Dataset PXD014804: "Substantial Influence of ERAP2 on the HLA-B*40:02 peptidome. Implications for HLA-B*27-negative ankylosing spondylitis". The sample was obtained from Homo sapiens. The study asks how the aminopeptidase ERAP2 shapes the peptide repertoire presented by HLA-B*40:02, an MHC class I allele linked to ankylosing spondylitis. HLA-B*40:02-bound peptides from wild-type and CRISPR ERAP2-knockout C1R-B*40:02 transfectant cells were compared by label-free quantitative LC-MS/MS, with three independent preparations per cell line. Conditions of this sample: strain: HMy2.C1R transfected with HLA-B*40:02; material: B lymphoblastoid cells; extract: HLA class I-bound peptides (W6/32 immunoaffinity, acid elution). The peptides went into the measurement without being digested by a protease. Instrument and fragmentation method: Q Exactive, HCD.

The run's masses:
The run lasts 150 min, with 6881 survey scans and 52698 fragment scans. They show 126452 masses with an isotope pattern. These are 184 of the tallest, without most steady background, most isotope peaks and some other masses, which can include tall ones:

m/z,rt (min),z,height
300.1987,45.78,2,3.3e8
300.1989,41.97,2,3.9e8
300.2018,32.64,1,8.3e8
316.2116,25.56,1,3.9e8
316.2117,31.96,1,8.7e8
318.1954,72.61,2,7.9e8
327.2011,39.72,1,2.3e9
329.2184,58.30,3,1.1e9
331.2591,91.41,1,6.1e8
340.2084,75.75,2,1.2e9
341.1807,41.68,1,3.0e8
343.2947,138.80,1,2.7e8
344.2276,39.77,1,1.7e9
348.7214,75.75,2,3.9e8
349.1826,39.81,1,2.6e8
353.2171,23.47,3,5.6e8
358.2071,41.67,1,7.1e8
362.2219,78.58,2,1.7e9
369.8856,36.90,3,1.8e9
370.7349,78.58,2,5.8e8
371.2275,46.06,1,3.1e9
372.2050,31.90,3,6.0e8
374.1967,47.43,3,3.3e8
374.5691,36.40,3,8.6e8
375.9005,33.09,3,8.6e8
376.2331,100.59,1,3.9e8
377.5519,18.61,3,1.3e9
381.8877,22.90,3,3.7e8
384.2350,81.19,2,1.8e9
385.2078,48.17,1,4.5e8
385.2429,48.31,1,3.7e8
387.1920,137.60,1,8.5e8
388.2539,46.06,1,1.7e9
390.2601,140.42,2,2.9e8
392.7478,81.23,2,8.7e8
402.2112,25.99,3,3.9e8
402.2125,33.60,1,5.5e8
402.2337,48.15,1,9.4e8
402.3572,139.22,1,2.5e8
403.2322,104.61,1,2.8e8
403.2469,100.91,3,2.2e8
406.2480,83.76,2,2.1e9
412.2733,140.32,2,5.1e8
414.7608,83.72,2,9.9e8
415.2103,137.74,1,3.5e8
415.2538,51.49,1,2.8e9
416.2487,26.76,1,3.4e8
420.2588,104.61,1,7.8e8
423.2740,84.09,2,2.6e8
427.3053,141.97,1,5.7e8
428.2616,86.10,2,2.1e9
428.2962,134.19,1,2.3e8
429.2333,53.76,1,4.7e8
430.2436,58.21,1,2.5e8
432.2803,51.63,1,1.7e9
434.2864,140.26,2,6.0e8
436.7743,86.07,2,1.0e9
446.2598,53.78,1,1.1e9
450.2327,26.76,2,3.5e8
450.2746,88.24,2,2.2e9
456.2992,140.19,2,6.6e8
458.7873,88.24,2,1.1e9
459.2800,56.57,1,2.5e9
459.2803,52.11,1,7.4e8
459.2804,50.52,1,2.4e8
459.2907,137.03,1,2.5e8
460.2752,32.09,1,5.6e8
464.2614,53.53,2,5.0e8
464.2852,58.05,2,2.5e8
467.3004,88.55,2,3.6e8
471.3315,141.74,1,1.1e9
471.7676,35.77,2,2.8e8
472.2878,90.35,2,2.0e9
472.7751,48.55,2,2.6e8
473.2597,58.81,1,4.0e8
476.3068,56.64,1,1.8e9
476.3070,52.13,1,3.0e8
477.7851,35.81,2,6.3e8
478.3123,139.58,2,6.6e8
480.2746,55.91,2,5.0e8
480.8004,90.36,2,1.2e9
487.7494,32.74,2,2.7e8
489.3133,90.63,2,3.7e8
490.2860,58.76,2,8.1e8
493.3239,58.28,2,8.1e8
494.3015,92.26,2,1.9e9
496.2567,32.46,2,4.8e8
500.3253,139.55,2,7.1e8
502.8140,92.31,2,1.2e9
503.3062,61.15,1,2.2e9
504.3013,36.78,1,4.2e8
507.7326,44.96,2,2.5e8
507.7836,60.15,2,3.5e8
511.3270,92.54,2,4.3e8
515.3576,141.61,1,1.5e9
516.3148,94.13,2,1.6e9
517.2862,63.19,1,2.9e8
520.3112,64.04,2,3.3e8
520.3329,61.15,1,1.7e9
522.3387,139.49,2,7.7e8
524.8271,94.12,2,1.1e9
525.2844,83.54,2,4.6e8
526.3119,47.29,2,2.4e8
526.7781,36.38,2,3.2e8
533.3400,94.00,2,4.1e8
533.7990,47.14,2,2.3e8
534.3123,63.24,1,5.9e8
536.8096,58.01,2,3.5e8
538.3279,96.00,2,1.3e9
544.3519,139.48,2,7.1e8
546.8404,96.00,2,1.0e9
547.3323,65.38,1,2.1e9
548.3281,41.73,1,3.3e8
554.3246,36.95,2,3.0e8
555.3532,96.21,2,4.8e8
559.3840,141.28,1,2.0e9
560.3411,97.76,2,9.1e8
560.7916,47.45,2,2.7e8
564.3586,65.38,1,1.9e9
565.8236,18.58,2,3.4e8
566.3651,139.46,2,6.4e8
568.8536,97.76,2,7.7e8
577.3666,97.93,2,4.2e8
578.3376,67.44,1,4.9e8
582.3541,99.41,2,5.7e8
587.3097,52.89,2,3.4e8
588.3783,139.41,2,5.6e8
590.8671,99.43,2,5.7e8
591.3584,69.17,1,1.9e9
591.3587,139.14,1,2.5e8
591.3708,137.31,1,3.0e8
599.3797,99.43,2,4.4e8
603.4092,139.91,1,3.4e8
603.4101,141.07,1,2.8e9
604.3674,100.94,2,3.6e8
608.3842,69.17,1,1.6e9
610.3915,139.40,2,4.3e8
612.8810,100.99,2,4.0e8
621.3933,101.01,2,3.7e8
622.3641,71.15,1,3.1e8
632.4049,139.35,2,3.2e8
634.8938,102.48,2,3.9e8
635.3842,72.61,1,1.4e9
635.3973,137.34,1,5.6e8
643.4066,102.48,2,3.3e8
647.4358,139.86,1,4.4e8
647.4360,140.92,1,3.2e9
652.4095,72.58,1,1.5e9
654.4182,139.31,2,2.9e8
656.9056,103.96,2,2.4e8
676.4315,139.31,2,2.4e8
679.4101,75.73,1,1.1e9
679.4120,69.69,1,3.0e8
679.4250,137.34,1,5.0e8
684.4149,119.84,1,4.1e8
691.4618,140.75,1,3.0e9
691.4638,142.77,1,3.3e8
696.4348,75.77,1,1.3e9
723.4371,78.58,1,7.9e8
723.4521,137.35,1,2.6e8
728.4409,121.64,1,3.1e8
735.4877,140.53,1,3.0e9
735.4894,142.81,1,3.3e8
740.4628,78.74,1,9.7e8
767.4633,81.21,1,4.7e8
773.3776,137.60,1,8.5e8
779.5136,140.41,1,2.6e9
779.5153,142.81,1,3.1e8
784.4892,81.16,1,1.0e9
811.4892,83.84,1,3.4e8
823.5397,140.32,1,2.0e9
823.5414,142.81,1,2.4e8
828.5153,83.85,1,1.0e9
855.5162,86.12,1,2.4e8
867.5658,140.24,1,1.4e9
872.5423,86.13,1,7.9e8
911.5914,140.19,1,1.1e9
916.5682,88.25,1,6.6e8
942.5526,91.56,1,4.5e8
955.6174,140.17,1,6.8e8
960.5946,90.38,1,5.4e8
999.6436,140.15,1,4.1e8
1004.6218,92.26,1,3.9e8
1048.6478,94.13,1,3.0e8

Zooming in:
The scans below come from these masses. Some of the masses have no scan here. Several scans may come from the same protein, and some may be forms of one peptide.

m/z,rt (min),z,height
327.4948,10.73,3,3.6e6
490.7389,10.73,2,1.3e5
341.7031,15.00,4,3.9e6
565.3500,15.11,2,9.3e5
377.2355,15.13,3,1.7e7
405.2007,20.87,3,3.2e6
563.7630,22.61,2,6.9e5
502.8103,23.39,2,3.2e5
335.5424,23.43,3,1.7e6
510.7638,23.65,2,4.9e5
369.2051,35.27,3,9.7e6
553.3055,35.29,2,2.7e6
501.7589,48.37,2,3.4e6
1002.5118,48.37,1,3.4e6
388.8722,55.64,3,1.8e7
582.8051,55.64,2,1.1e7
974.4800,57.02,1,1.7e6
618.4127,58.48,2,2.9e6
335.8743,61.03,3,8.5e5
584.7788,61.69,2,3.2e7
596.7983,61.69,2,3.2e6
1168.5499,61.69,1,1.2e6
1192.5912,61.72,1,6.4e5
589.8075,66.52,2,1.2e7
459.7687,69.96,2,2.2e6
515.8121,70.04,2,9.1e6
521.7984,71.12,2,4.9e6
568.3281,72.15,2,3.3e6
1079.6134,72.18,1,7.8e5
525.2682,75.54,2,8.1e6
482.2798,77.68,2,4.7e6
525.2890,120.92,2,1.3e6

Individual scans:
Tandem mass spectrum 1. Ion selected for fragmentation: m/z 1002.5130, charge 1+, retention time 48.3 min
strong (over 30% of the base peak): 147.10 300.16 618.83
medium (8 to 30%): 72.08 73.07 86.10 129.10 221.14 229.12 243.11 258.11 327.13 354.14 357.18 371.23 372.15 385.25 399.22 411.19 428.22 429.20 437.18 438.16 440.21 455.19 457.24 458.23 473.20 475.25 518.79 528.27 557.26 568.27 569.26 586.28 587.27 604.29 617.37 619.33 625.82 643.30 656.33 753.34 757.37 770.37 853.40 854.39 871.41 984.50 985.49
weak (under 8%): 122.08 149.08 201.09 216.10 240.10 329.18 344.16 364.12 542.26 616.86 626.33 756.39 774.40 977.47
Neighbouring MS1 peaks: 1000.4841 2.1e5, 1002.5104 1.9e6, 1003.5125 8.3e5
Top candidate: VEAVEQNTL, almost certain
Source protein: SH3 domain-binding glutamic acid-rich-like protein 3 (SH3BGRL3, Q9H299)
Fragment ions:
imm V 72.08
imm L/I 86.10
internal EA 201.09
internal NT 216.10
b(2) 229.12
internal EQ-H2O 240.10
internal QN 243.11
internal EQ 258.11
b(3) 300.16
y(3)-H2O 329.18
internal QNT 344.16
internal EQN-H2O 354.14
internal VEQ 357.18
a(4) 371.23
internal EQN 372.15
b(4) 399.22
internal AVEQ 428.22
internal EAVE 429.20
y(4)-H2O 457.24
y(4)-NH3 458.23
internal EQNT 473.20
y(4) 475.25
b(5) 528.27
y(5)-H2O 586.28
y(5)-NH3 587.27
y(5) 604.29
b(6) 656.33
b(7)-NH3 753.34
y(7)-H2O 756.39
y(7)-NH3 757.37
b(7) 770.37
y(7) 774.40
b(8)-H2O 853.40
b(8)-NH3 854.39
b(8) 871.41
p-H2O 984.50
p-NH3 985.49

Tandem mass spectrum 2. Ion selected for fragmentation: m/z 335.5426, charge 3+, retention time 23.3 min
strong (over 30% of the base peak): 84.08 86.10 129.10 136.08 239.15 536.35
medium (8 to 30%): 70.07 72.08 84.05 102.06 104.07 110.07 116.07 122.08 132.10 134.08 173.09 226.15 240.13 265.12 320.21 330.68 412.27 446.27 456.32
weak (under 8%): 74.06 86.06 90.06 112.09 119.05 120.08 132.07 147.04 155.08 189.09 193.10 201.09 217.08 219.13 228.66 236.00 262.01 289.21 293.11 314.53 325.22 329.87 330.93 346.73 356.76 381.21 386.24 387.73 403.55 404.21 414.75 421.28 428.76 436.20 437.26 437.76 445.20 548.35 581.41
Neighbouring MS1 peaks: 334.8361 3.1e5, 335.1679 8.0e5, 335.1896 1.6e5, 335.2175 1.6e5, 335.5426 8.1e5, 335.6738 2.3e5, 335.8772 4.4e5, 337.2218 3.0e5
Top candidate: YEKKPKVL, almost certain
Source protein: Enhancer of polycomb homolog 1 (EPC1, Q9H2F5)
Fragment ions:
imm P 70.07
imm V 72.08
imm E-H2O 84.05
imm K-NH3 84.08
imm L/I 86.10
imm E 102.06
y(1) 132.10
imm Y 136.08
internal KP 226.15
y(4) 2+ 228.66
a(2) 265.12
b(2) 293.11
internal PKV 325.22
p-NH3 3+ 329.87
y(6) 2+ 356.76
internal EKK 386.24
b(6) 2+ 387.73
y(7)-H2O 2+ 412.27
y(7) 2+ 421.28
b(7)-NH3 2+ 428.76
b(7) 2+ 437.26
y(4) 456.32

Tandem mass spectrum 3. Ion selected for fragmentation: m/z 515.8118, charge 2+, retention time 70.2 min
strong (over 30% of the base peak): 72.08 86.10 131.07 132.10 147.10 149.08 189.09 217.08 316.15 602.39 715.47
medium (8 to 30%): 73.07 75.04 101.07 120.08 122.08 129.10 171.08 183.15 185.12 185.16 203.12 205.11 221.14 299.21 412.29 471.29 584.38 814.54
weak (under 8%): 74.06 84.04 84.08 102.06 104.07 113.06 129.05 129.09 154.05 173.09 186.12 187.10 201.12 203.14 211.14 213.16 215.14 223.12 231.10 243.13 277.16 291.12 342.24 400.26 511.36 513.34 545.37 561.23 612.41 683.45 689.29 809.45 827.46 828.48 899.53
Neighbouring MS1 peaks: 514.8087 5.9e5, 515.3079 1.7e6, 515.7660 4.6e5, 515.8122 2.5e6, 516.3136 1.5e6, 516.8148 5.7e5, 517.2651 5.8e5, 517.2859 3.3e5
Top candidate: SEVIGKITAL, almost certain
Source protein: Centromere/kinetochore protein zw10 homolog (ZW10, O43264)
Fragment ions:
imm V 72.08
imm T 74.06
imm E-H2O 84.04
imm K-NH3 84.08
imm L/I 86.10
imm E 102.06
y(1) 132.10
internal TA 173.09
internal VI-CO 185.16
internal GK 186.12
a(2) 189.09
internal VI 213.16
internal IT 215.14
b(2) 217.08
internal IGK 299.21
b(3) 316.15
internal GKIT 400.26
internal IGKI 412.29
y(5) 545.37
y(6)-H2O 584.38
y(6) 602.39
y(7) 715.47
y(8) 814.54
b(8) 828.48
b(9) 899.53

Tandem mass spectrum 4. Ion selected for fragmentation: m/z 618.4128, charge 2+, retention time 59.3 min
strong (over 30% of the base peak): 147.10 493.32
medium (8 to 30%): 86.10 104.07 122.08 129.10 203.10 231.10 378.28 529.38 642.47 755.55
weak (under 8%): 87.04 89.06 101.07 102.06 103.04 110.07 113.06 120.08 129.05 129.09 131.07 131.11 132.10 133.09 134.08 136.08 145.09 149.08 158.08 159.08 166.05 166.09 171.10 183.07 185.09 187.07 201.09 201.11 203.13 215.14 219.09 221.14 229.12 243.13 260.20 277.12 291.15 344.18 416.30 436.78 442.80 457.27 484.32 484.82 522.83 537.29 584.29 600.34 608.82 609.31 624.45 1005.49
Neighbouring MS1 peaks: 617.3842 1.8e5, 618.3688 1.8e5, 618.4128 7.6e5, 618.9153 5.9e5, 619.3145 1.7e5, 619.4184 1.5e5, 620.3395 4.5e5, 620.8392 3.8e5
Top candidate: unknown

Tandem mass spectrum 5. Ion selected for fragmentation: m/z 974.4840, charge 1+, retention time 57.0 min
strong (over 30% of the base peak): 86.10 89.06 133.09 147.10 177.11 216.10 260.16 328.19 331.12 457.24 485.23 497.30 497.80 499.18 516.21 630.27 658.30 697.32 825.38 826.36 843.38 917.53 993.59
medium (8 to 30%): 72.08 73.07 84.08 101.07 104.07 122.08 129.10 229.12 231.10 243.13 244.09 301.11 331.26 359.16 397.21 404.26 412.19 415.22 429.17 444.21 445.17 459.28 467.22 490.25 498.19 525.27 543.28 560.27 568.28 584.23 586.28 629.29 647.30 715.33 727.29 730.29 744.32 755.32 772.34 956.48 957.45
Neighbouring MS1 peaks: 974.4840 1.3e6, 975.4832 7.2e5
Top candidate: VDISQDNAL, almost certain
Source protein: SH3 domain-binding glutamic acid-rich-like protein 3 (SH3BGRL3, Q9H299)
Fragment ions:
imm V 72.08
imm L/I 86.10
imm Q 101.07
internal DNA 301.11
b(3) 328.19
internal SQD 331.12
b(4)-H2O 397.21
b(4) 415.22
internal QDNA 429.17
internal SQDN 445.17
b(5)-H2O 525.27
b(5) 543.28
y(5) 560.27
y(6)-H2O 629.29
y(6)-NH3 630.27
y(6) 647.30
b(6) 658.30
b(7)-NH3 755.32
b(7) 772.34
b(8)-H2O 825.38
b(8)-NH3 826.36
b(8) 843.38
p-H2O 956.48
p-NH3 957.45

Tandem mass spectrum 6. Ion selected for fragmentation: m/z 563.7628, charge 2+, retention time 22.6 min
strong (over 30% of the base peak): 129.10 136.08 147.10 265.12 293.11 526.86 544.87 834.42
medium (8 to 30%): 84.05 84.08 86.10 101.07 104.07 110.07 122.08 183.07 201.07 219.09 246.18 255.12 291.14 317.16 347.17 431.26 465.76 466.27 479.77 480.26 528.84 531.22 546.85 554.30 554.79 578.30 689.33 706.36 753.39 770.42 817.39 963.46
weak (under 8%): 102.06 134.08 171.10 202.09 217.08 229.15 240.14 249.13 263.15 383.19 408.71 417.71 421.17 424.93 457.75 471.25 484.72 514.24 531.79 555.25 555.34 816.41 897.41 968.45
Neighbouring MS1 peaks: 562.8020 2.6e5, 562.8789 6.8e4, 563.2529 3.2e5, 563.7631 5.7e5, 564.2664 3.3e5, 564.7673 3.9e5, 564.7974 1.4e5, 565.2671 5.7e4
Top candidate: YEQQM(+15.99)GQKV, almost certain
Source protein: Guanylate-binding protein 2 (GBP2, P32456) (or a close relative)
Fragment ions:
imm E-H2O 84.05
imm K-NH3 84.08
imm Q 101.07
imm E 102.06
imm Y 136.08
y(2)-NH3 229.15
y(2) 246.18
a(2) 265.12
b(2) 293.11
y(7) 2+ 417.71
b(3) 421.17
y(4) 431.26
b(4)-H2O 531.22
p-NH3 2+ 555.25
y(5) 578.30
y(6)-NH3 689.33
y(6) 706.36
y(7)-NH3 817.39
y(7) 834.42
y(8) 963.46

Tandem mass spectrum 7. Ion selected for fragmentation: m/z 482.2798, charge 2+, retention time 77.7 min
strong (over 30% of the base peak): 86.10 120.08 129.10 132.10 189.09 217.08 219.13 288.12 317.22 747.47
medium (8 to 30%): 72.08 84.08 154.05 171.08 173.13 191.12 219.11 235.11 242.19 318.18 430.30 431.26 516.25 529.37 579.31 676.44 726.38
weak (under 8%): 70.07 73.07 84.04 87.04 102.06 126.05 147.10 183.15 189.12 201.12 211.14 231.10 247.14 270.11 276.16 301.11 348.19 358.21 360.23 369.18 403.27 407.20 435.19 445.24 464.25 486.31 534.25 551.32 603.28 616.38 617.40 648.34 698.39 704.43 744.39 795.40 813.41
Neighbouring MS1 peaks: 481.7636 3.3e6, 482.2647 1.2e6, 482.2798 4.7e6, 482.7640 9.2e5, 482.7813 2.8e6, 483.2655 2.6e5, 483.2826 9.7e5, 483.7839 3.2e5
Top candidate: SEAFVIKGL, almost certain
Source protein: Tetratricopeptide repeat protein 7A (TTC7A, Q9ULT0)
Fragment ions:
imm V 72.08
imm E-H2O 84.04
imm K-NH3 84.08
imm L/I 86.10
imm E 102.06
imm F 120.08
y(1) 132.10
a(2) 189.09
y(2) 189.12
internal AF-CO 191.12
b(2) 217.08
internal AF 219.11
internal IK 242.19
internal FV 247.14
b(3)-H2O 270.11
b(3) 288.12
y(3) 317.22
internal AFV 318.18
internal FVI 360.23
y(4) 430.30
b(4) 435.19
b(5)-H2O 516.25
y(5) 529.37
b(5) 534.25
y(6) 676.44
y(7) 747.47

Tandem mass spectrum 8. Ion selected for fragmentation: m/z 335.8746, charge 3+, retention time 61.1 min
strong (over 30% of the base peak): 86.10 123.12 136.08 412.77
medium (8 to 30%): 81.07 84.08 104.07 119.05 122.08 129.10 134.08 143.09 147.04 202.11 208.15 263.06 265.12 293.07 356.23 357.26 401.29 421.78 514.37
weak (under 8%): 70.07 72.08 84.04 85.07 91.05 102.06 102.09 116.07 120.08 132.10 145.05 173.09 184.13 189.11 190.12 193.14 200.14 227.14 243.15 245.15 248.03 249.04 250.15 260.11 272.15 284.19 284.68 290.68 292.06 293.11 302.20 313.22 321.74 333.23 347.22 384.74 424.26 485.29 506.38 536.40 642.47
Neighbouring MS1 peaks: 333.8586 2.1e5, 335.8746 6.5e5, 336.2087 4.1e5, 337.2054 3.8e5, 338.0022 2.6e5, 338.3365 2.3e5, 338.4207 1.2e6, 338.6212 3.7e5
Top candidate: YEAKLRLL, almost certain
Source protein: Ribosomal L1 domain-containing protein 1 (RSL1D1, O76021)
Fragment ions:
imm E-H2O 84.04
imm K-NH3 84.08
imm L/I 86.10
imm E 102.06
y(1) 132.10
imm Y 136.08
internal AK 200.14
a(2) 265.12
b(2) 293.11
y(5)-NH3 2+ 313.22
y(5) 2+ 321.74
y(6) 2+ 357.26
y(3) 401.29
y(7)-H2O 2+ 412.77
y(7) 2+ 421.78
y(4) 514.37
y(5) 642.47

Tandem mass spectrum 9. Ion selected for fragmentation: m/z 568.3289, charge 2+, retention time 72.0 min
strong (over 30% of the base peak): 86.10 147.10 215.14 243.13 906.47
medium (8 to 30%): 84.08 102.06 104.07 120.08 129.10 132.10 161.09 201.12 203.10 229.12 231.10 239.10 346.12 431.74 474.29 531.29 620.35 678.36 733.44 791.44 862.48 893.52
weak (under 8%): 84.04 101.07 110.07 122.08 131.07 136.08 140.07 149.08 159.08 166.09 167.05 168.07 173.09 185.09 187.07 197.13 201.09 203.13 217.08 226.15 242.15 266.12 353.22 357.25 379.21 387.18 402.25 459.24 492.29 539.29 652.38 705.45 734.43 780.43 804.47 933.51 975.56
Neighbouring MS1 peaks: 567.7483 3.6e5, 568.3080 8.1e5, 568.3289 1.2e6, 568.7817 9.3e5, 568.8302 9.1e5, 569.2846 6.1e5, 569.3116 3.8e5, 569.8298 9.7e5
Top candidate: LELQLHQIAA, almost certain
Source protein: Programmed cell death 1 ligand 2 (PDCD1LG2, Q9BQ51)
Fragment ions:
imm E-H2O 84.04
imm L/I 86.10
imm Q 101.07
imm E 102.06
imm H 110.07
y(2) 161.09
a(2) 215.14
b(2) 243.13
internal QLH 379.21
b(7) 2+ 431.74
internal LQLH 492.29
y(5) 539.29
y(6) 652.38
y(7) 780.43
b(7) 862.48
y(8) 893.52
b(8) 975.56
Likely interfering peptide: TEDLFENRL (2+), giving y(1) 132.10, b(2) 231.10, b(3) 346.12, y(3) 402.25, y(4) 531.29, y(5) 678.36, y(6) 791.44, y(7) 906.47

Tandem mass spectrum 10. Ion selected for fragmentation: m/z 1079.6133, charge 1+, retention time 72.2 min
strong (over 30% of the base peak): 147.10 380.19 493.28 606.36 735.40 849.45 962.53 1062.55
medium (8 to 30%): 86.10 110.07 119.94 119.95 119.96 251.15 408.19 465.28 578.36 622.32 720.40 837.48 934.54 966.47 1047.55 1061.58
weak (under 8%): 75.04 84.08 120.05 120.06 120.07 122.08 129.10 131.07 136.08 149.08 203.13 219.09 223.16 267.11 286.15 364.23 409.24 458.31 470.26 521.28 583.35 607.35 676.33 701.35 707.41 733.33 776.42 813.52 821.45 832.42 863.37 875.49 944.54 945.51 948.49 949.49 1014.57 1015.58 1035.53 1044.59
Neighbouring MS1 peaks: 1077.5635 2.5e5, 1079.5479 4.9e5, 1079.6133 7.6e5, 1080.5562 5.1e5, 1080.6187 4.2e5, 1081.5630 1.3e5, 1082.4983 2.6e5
Top candidate: IEHIIENIV, almost certain
Source protein: Ribosomal L1 domain-containing protein 1 (RSL1D1, O76021)
Fragment ions:
imm L/I 86.10
imm H 110.07
internal HI-CO 223.16
internal HI 251.15
internal EH 267.11
internal HII 364.23
b(3) 380.19
a(4) 465.28
internal IIEN 470.26
b(4) 493.28
a(5) 578.36
b(5) 606.36
a(6) 707.41
b(6) 735.40
a(7) 821.45
b(7)-NH3 832.42
y(7) 837.48
b(7) 849.45
a(8) 934.54
b(8)-NH3 945.51
b(8) 962.53

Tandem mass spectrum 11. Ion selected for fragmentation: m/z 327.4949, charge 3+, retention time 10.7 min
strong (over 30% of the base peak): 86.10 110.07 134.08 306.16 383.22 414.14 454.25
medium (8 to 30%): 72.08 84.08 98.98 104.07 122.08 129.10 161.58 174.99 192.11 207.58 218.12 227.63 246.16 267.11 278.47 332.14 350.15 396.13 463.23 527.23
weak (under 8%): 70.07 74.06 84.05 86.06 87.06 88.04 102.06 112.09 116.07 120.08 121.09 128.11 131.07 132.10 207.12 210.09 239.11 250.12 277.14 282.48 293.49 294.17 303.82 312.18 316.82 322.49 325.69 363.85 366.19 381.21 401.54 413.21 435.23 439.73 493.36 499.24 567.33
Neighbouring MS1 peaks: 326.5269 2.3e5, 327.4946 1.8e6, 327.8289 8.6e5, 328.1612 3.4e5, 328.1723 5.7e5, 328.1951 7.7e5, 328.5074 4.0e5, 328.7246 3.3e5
Top candidate: HEM(+15.99)LAHRA, almost certain
Source protein: Influenza virus NS1A-binding protein (IVNS1ABP, Q9Y6Y0)
Fragment ions:
imm E-H2O 84.05
imm L/I 86.10
imm E 102.06
imm H 110.07
imm R-NH3 112.09
y(3) 2+ 192.11
b(3) 2+ 207.58
y(4) 2+ 227.63
a(2) 239.11
y(2) 246.16
b(2) 267.11
internal HR 294.17
p-CH4SO 3+ 306.16
b(3)-CH4SO 350.15
y(3)-NH3 366.19
y(3) 383.22
b(3)-H2O 396.13
y(7)-H2O 2+ 413.21
b(3) 414.14
y(4) 454.25
b(4)-CH4SO 463.23
a(4) 499.24
b(4) 527.23
y(5) 567.33

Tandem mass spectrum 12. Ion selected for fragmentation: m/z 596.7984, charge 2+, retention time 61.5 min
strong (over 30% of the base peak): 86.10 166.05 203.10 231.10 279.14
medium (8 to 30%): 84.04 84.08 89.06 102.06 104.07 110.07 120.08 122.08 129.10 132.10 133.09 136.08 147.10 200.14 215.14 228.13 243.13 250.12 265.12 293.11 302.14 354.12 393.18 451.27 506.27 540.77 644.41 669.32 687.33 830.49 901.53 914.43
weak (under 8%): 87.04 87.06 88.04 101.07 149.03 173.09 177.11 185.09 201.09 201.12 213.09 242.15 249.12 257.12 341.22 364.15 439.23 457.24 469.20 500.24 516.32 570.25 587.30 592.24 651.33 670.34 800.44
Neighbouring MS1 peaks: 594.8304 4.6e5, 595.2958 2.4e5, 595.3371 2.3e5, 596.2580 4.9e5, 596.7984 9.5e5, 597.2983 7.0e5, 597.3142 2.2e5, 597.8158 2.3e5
Top candidate: TEAGQTVINIM(+15.99), almost certain
Source protein: Nucleoporin NUP188 (NUP188, Q5SRE5)
Fragment ions:
imm E-H2O 84.04
imm L/I 86.10
imm N 87.06
imm Q 101.07
imm E 102.06
y(1) 166.05
internal EA-CO 173.09
internal IN-CO 200.14
internal EA 201.09
internal TV 201.12
a(2) 203.10
b(2)-H2O 213.09
y(2)-CH4SO 215.14
internal IN 228.13
b(2) 231.10
internal AGQ 257.12
y(2) 279.14
b(3) 302.14
internal INI 341.22
y(3) 393.18
b(5)-H2O 469.20
y(4) 506.27
b(6)-H2O 570.25
b(7)-H2O 669.32
b(7) 687.33
Likely interfering peptide: YEAWKVREL (2+), giving y(1) 132.10, b(2) 293.11, b(3) 364.15, y(4) 516.32, y(5) 644.41, y(6) 830.49, y(7) 901.53

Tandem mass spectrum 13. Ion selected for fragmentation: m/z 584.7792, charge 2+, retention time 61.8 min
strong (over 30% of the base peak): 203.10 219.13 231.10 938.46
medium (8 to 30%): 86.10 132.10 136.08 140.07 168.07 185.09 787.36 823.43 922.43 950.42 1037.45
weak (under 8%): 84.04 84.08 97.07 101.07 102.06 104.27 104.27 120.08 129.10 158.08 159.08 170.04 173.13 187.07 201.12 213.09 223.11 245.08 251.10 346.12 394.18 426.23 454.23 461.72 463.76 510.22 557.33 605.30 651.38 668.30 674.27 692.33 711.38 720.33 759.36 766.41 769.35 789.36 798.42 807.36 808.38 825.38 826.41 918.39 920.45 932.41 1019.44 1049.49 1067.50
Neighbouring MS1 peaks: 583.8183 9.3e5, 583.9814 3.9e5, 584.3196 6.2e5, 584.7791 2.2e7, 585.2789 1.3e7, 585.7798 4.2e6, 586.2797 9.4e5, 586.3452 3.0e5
Top candidate: TEDGDRLYSL, almost certain
Source protein: Centromere/kinetochore protein zw10 homolog (ZW10, O43264)
Fragment ions:
imm E-H2O 84.04
imm L/I 86.10
imm E 102.06
y(1) 132.10
imm Y 136.08
y(2)-H2O 201.12
a(2) 203.10
b(2)-H2O 213.09
y(2) 219.13
internal YS-CO 223.11
b(2) 231.10
internal ED 245.08
internal YS 251.10
b(3) 346.12
b(7) 2+ 394.18
y(5) 651.38
b(6) 674.27
a(7) 759.36
y(6) 766.41
b(7)-H2O 769.35
b(7) 787.36
y(7) 823.43
y(8)-H2O 920.45
a(8) 922.43
b(8)-H2O 932.41
y(8) 938.46
b(8) 950.42
b(9)-H2O 1019.44
b(9) 1037.45
y(9)-H2O 1049.49
y(9) 1067.50

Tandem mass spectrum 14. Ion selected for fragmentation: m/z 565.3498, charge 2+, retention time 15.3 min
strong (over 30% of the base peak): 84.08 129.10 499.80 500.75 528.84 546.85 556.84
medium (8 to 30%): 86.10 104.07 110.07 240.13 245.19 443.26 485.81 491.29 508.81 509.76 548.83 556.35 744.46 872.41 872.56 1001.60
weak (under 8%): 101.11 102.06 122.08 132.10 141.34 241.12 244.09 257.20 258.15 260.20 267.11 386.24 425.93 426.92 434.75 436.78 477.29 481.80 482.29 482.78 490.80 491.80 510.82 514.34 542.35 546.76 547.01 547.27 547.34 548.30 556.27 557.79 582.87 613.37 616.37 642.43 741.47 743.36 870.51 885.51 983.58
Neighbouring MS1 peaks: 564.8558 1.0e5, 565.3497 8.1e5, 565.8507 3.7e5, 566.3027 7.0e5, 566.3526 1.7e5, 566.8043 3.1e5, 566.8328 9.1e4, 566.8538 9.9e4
Top candidate: KEKKKNELL, almost certain
Source protein: Deoxynucleotidyltransferase terminal-interacting protein 2 (DNTTIP2, Q5QJE6)
Fragment ions:
imm K-NH3 84.08
imm L/I 86.10
a(1) 101.11
imm E 102.06
y(1) 132.10
b(2)-H2O 240.13
b(2)-NH3 241.12
internal NE 244.09
y(2) 245.19
internal KK 257.20
b(2) 258.15
b(3) 386.24
b(7)-NH3 2+ 434.75
y(7) 2+ 436.78
b(7) 2+ 443.26
b(8)-H2O 2+ 490.80
b(8)-NH3 2+ 491.29
b(8) 2+ 499.80
b(4) 514.34
p-H2O 2+ 556.35
p-NH3 2+ 556.84
y(5) 616.37
b(5) 642.43
y(6) 744.46
y(7) 872.56
b(7) 885.51
y(8) 1001.60

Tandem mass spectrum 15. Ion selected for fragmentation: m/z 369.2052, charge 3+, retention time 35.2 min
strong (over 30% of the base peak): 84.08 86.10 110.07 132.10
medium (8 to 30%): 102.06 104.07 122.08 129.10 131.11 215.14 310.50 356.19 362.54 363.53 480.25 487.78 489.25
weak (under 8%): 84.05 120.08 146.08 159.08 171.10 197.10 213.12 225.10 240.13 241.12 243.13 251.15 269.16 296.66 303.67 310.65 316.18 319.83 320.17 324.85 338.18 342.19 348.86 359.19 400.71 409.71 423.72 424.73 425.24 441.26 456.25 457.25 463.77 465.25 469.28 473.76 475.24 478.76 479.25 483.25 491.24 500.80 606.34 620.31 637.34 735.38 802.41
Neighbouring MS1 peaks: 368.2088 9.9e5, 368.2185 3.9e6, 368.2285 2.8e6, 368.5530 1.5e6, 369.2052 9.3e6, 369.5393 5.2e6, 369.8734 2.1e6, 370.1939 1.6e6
Top candidate: KELEHLSHI, almost certain
Source protein: THO complex subunit 7 (THOC7, Q6I9Y2)
Fragment ions:
imm E-H2O 84.05
imm K-NH3 84.08
imm L/I 86.10
imm E 102.06
imm H 110.07
y(1) 132.10
internal SH-CO 197.10
internal EL-CO 215.14
internal SH 225.10
b(2)-H2O 240.13
b(2)-NH3 241.12
internal EL 243.13
y(2)-H2O 251.15
y(2) 269.16
y(5) 2+ 303.67
b(5)-NH3 2+ 310.65
y(3)-H2O 338.18
y(3) 356.19
y(6)-H2O 2+ 359.19
p-NH3 3+ 363.53
y(7) 2+ 424.73
y(4) 469.28
internal HLSH 475.24
b(8)-H2O 2+ 478.76
b(8)-NH3 2+ 479.25
y(8)-H2O 2+ 480.25
b(4)-NH3 483.25
y(8) 2+ 489.25
y(5) 606.34
b(5)-NH3 620.31
y(6) 735.38

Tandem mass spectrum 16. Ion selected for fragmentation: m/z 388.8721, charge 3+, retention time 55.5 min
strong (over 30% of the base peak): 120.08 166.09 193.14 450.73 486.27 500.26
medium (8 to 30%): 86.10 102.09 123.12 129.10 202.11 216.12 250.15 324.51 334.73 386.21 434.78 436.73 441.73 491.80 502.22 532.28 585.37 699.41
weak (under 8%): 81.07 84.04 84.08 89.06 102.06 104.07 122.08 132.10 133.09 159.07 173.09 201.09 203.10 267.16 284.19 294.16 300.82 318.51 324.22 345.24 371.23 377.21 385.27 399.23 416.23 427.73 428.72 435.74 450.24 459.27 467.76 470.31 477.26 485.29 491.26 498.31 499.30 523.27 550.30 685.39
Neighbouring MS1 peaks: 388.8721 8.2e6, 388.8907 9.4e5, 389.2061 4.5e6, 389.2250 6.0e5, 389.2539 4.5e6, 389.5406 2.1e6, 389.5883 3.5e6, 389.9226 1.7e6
Top candidate: TERDLREVF, almost certain
Source protein: Transformer-2 protein homolog alpha (TRA2A, Q13595) (or a close relative)
Fragment ions:
imm E-H2O 84.04
imm L/I 86.10
imm E 102.06
imm F 120.08
y(1) 166.09
a(2) 203.10
b(6)-H2O 2+ 377.21
b(6) 2+ 386.21
internal LRE 399.23
b(7)-H2O 2+ 441.73
b(7) 2+ 450.73
y(7) 2+ 467.76
b(8)-H2O 2+ 491.26
internal LREV 498.31
b(8) 2+ 500.26
b(4) 502.22
y(8)-H2O 2+ 523.27
y(8) 2+ 532.28
y(4) 550.30

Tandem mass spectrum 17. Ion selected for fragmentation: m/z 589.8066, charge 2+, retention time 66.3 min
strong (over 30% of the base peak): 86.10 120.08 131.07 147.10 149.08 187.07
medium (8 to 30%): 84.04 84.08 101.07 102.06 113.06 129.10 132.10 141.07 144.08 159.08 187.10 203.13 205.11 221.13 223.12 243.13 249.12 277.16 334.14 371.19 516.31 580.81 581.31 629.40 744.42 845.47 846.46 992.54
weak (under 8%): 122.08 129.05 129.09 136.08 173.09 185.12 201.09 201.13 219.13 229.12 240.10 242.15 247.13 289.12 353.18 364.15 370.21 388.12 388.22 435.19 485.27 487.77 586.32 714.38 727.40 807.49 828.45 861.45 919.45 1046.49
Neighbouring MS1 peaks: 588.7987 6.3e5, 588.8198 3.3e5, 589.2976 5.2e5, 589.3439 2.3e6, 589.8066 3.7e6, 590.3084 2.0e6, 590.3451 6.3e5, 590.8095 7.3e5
Top candidate: GEFTDLKQQL, almost certain
Source protein: Centromere/kinetochore protein zw10 homolog (ZW10, O43264)
Fragment ions:
imm E-H2O 84.04
imm K-NH3 84.08
imm L/I 86.10
imm Q 101.07
imm E 102.06
imm F 120.08
y(1) 132.10
a(2) 159.08
b(2) 187.07
internal DL-CO 201.13
internal FT-CO 221.13
internal DL 229.12
y(2)-H2O 242.15
y(2)-NH3 243.13
internal FT 249.12
b(3) 334.14
internal FTD 364.15
y(3)-H2O 370.21
y(3)-NH3 371.19
y(3) 388.22
b(4) 435.19
internal DLKQ 485.27
y(8)-H2O 2+ 487.77
y(4) 516.31
y(5) 629.40
y(6)-NH3 727.40
y(6) 744.42
y(7)-NH3 828.45
y(7) 845.47
b(8) 919.45
y(8) 992.54

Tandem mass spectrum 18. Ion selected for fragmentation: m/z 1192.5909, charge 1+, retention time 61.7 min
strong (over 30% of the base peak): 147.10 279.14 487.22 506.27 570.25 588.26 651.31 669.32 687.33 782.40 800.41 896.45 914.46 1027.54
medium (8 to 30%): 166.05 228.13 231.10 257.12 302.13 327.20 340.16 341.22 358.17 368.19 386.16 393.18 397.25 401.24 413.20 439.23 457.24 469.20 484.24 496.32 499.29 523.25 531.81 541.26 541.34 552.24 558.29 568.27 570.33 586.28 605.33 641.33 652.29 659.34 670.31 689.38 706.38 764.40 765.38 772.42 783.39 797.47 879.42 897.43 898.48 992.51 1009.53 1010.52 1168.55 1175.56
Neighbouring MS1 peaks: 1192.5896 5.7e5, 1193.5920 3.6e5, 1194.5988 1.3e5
The same neutral mass as scan 12, in a different charge state and at about the same time. The peaks in common include that scan's b(2), b(3), b(7), y(1), y(2), y(3) and y(4).
Top candidate: TEAGQTVINIM(+15.99), almost certain
Source protein: Nucleoporin NUP188 (NUP188, Q5SRE5)
Fragment ions:
y(1) 166.05
internal IN 228.13
b(2) 231.10
internal AGQ 257.12
y(2) 279.14
b(3) 302.13
internal VIN 327.20
internal INI 341.22
internal AGQT 358.17
y(3) 393.18
b(5)-H2O 469.20
b(5) 487.22
y(4) 506.27
y(5)-CH4SO 541.34
b(6)-H2O 570.25
b(6) 588.26
y(5) 605.33
a(7) 659.34
b(7)-H2O 669.32
b(7)-NH3 670.31
b(7) 687.33
y(6) 706.38
a(8) 772.42
b(8)-H2O 782.40
b(8)-NH3 783.39
b(8) 800.41
b(9)-H2O 896.45
b(9)-NH3 897.43
b(9) 914.46
b(10)-H2O 1009.53
b(10)-NH3 1010.52
b(10) 1027.54
p-NH3 1175.56

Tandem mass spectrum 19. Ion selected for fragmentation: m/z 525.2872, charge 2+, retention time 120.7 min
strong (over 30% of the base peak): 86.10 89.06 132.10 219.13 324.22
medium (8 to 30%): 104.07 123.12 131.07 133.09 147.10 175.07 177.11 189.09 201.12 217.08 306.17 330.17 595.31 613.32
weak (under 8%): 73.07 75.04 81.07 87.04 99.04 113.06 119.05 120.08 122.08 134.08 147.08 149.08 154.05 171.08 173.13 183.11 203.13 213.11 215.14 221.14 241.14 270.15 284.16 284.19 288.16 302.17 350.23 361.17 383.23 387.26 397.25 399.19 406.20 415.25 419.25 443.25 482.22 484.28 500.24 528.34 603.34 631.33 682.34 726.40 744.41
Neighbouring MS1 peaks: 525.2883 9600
Top candidate: SELSTLLSSL, highly likely
Source protein: Nucleoporin NUP188 (NUP188, Q5SRE5)
Fragment ions:
imm L/I 86.10
y(1) 132.10
a(2) 189.09
y(2)-H2O 201.12
b(2) 217.08
y(2) 219.13
y(3)-H2O 288.16
a(3) 302.17
y(3) 306.17
b(3) 330.17
b(4)-H2O 399.19
internal LSTL 415.25
y(4) 419.25
b(5)-H2O 500.24
a(6) 603.34
b(6)-H2O 613.32
b(6) 631.33
b(7)-H2O 726.40
b(7) 744.41

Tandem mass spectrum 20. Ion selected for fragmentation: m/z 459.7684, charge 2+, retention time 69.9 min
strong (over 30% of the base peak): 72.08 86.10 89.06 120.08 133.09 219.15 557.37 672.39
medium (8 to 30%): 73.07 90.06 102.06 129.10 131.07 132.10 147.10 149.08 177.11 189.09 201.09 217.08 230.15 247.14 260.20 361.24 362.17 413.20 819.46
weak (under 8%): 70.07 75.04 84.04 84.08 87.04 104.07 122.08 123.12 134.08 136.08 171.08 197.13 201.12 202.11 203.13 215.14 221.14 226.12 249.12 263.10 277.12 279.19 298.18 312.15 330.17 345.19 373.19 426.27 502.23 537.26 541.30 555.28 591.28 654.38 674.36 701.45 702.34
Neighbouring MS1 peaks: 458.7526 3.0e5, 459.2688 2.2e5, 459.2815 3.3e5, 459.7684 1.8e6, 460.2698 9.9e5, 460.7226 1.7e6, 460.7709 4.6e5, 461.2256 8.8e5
Top candidate: VFDPVTKL, highly likely
Source protein: Influenza virus NS1A-binding protein (IVNS1ABP, Q9Y6Y0)
Fragment ions:
imm P 70.07
imm V 72.08
imm K-NH3 84.08
imm L/I 86.10
imm F 120.08
y(1) 132.10
internal PV 197.13
internal VT 201.12
a(2) 219.15
internal TK 230.15
b(2) 247.14
y(2) 260.20
internal FD 263.10
y(5) 2+ 279.19
internal PVT 298.18
internal DPV 312.15
y(3) 361.24
b(3) 362.17
internal DPVT 413.20
internal PVTK 426.27
y(5) 557.37
y(6)-H2O 654.38
y(6) 672.39
y(7) 819.46
Likely interfering peptide: SELPGAFEA (2+), giving y(1) 90.06, b(2) 217.08, b(3) 330.17, b(6) 555.28, y(6) 591.28, b(7) 702.34

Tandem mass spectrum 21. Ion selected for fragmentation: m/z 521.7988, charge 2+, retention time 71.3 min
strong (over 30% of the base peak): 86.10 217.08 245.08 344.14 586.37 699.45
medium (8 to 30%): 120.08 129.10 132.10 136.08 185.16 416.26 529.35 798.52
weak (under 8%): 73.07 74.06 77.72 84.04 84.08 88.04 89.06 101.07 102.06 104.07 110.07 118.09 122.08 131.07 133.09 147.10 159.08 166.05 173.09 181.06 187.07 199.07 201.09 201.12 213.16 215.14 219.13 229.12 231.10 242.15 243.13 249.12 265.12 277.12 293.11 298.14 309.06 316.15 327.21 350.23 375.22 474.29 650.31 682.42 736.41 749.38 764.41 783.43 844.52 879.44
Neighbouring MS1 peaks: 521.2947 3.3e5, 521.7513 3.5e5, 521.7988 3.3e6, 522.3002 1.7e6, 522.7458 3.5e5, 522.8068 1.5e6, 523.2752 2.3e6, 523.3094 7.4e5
Top candidate: EDVLGLQRI, about even or DEVLANRLL, less likely or EDVLGLRQI, less likely
Source protein: Protein unc-119 homolog A (UNC119, Q13432), if the peptide is right
Fragment ions for the leading candidate:
imm E-H2O 84.04
imm L/I 86.10
imm D 88.04
imm Q 101.07
a(1) 102.06
y(1) 132.10
internal VL-CO 185.16
internal VL 213.16
a(2) 217.08
internal LQ 242.15
b(2) 245.08
a(3) 316.15
b(3) 344.14
y(6) 2+ 350.23
y(3) 416.26
y(4) 529.35
y(5) 586.37
y(6)-NH3 682.42
y(6) 699.45
y(7) 798.52

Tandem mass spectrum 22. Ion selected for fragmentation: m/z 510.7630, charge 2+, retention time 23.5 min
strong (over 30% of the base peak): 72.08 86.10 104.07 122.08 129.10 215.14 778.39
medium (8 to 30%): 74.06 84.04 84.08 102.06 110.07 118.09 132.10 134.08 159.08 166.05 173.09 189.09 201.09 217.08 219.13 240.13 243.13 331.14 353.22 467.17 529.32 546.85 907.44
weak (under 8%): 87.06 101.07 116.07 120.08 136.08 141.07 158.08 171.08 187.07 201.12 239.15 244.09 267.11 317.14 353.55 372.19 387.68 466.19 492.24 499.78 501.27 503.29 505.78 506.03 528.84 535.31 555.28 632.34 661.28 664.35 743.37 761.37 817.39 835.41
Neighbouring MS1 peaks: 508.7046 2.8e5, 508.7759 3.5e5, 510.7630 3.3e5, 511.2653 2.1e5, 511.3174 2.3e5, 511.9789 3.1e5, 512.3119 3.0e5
Top candidate: LENEKTSTV, almost certain
Source protein: Centromere/kinetochore protein zw10 homolog (ZW10, O43264)
Fragment ions:
imm V 72.08
imm T 74.06
imm E-H2O 84.04
imm K-NH3 84.08
imm L/I 86.10
imm N 87.06
imm E 102.06
y(1) 118.09
y(2)-H2O 201.12
a(2) 215.14
y(2) 219.13
b(2) 243.13
internal NEK 372.19
y(5) 535.31
y(6) 664.35
y(7)-NH3 761.37
y(7) 778.39
y(8) 907.44

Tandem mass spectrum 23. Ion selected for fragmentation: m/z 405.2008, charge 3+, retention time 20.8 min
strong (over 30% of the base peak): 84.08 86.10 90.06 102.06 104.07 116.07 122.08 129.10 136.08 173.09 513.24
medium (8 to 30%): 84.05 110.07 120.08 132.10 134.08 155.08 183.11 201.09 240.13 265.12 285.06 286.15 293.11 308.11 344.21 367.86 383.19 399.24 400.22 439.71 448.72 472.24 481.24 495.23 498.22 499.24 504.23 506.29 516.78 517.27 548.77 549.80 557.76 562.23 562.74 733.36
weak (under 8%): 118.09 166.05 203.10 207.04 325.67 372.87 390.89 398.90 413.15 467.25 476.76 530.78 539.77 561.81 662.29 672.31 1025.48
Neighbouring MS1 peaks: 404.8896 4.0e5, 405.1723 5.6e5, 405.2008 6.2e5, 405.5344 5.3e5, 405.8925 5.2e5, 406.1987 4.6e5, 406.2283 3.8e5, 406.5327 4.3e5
Top candidate: none found

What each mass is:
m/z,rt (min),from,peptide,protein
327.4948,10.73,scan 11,HEM(+15.99)LAHRA,IVNS1ABP
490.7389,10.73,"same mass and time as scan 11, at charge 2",HEM(+15.99)LAHRA,IVNS1ABP
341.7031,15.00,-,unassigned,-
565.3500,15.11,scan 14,KEKKKNELL,DNTTIP2
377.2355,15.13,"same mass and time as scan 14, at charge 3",KEKKKNELL,DNTTIP2
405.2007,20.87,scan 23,unassigned,-
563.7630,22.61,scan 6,YEQQM(+15.99)GQKV,GBP2 (or a close relative)
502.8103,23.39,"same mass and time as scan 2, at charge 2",YEKKPKVL,EPC1
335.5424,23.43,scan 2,YEKKPKVL,EPC1
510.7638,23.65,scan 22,LENEKTSTV,ZW10
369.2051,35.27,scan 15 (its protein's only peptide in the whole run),KELEHLSHI,THOC7 (rests on one peptide)
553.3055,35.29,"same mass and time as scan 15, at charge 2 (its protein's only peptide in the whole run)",KELEHLSHI,THOC7 (rests on one peptide)
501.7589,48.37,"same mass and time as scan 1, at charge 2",VEAVEQNTL,SH3BGRL3
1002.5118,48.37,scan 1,VEAVEQNTL,SH3BGRL3
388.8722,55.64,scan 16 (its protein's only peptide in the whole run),TERDLREVF,TRA2A (or a close relative) (rests on one peptide)
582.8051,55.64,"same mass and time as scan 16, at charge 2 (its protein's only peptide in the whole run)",TERDLREVF,TRA2A (or a close relative) (rests on one peptide)
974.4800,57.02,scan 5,VDISQDNAL,SH3BGRL3
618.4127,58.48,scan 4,unassigned,-
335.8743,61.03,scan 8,YEAKLRLL,RSL1D1
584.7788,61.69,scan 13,TEDGDRLYSL,ZW10
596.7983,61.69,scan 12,TEAGQTVINIM(+15.99),NUP188
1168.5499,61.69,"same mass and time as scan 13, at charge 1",TEDGDRLYSL,ZW10
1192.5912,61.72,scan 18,TEAGQTVINIM(+15.99),NUP188
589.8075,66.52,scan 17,GEFTDLKQQL,ZW10
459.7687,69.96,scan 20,VFDPVTKL,IVNS1ABP
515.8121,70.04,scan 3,SEVIGKITAL,ZW10
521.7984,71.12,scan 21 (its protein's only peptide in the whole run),EDVLGLQRI (uncertain),"UNC119, if the peptide is right (rests on one peptide)"
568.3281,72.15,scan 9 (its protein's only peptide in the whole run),LELQLHQIAA,PDCD1LG2 (rests on one peptide)
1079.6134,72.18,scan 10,IEHIIENIV,RSL1D1
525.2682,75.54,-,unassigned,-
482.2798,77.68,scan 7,SEAFVIKGL,TTC7A
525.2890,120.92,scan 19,SELSTLLSSL,NUP188

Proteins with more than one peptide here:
- Scans 1 and 5: 2 peptides of SH3 domain-binding glutamic acid-rich-like protein 3 (SH3BGRL3, Q9H299). These scans cover residues 38-46 and 78-86 of its 93 residues.
- Scans 3, 13, 17 and 22: 4 peptides of Centromere/kinetochore protein zw10 homolog (ZW10, O43264). These scans cover residues 90-99, 316-324, 662-671 and 676-685 of its 779 residues.
- Scans 8 and 10: 2 peptides of Ribosomal L1 domain-containing protein 1 (RSL1D1, O76021). These scans cover residues 142-149 and 223-231 of its 490 residues.
- Scans 11 and 20: 2 peptides of Influenza virus NS1A-binding protein (IVNS1ABP, Q9Y6Y0). These scans cover residues 41-48 and 484-491 of its 642 residues.
- Scans 12, 18 and 19: 2 peptides of Nucleoporin NUP188 (NUP188, Q5SRE5). These scans cover residues 771-781 and 1689-1698 of its 1749 residues.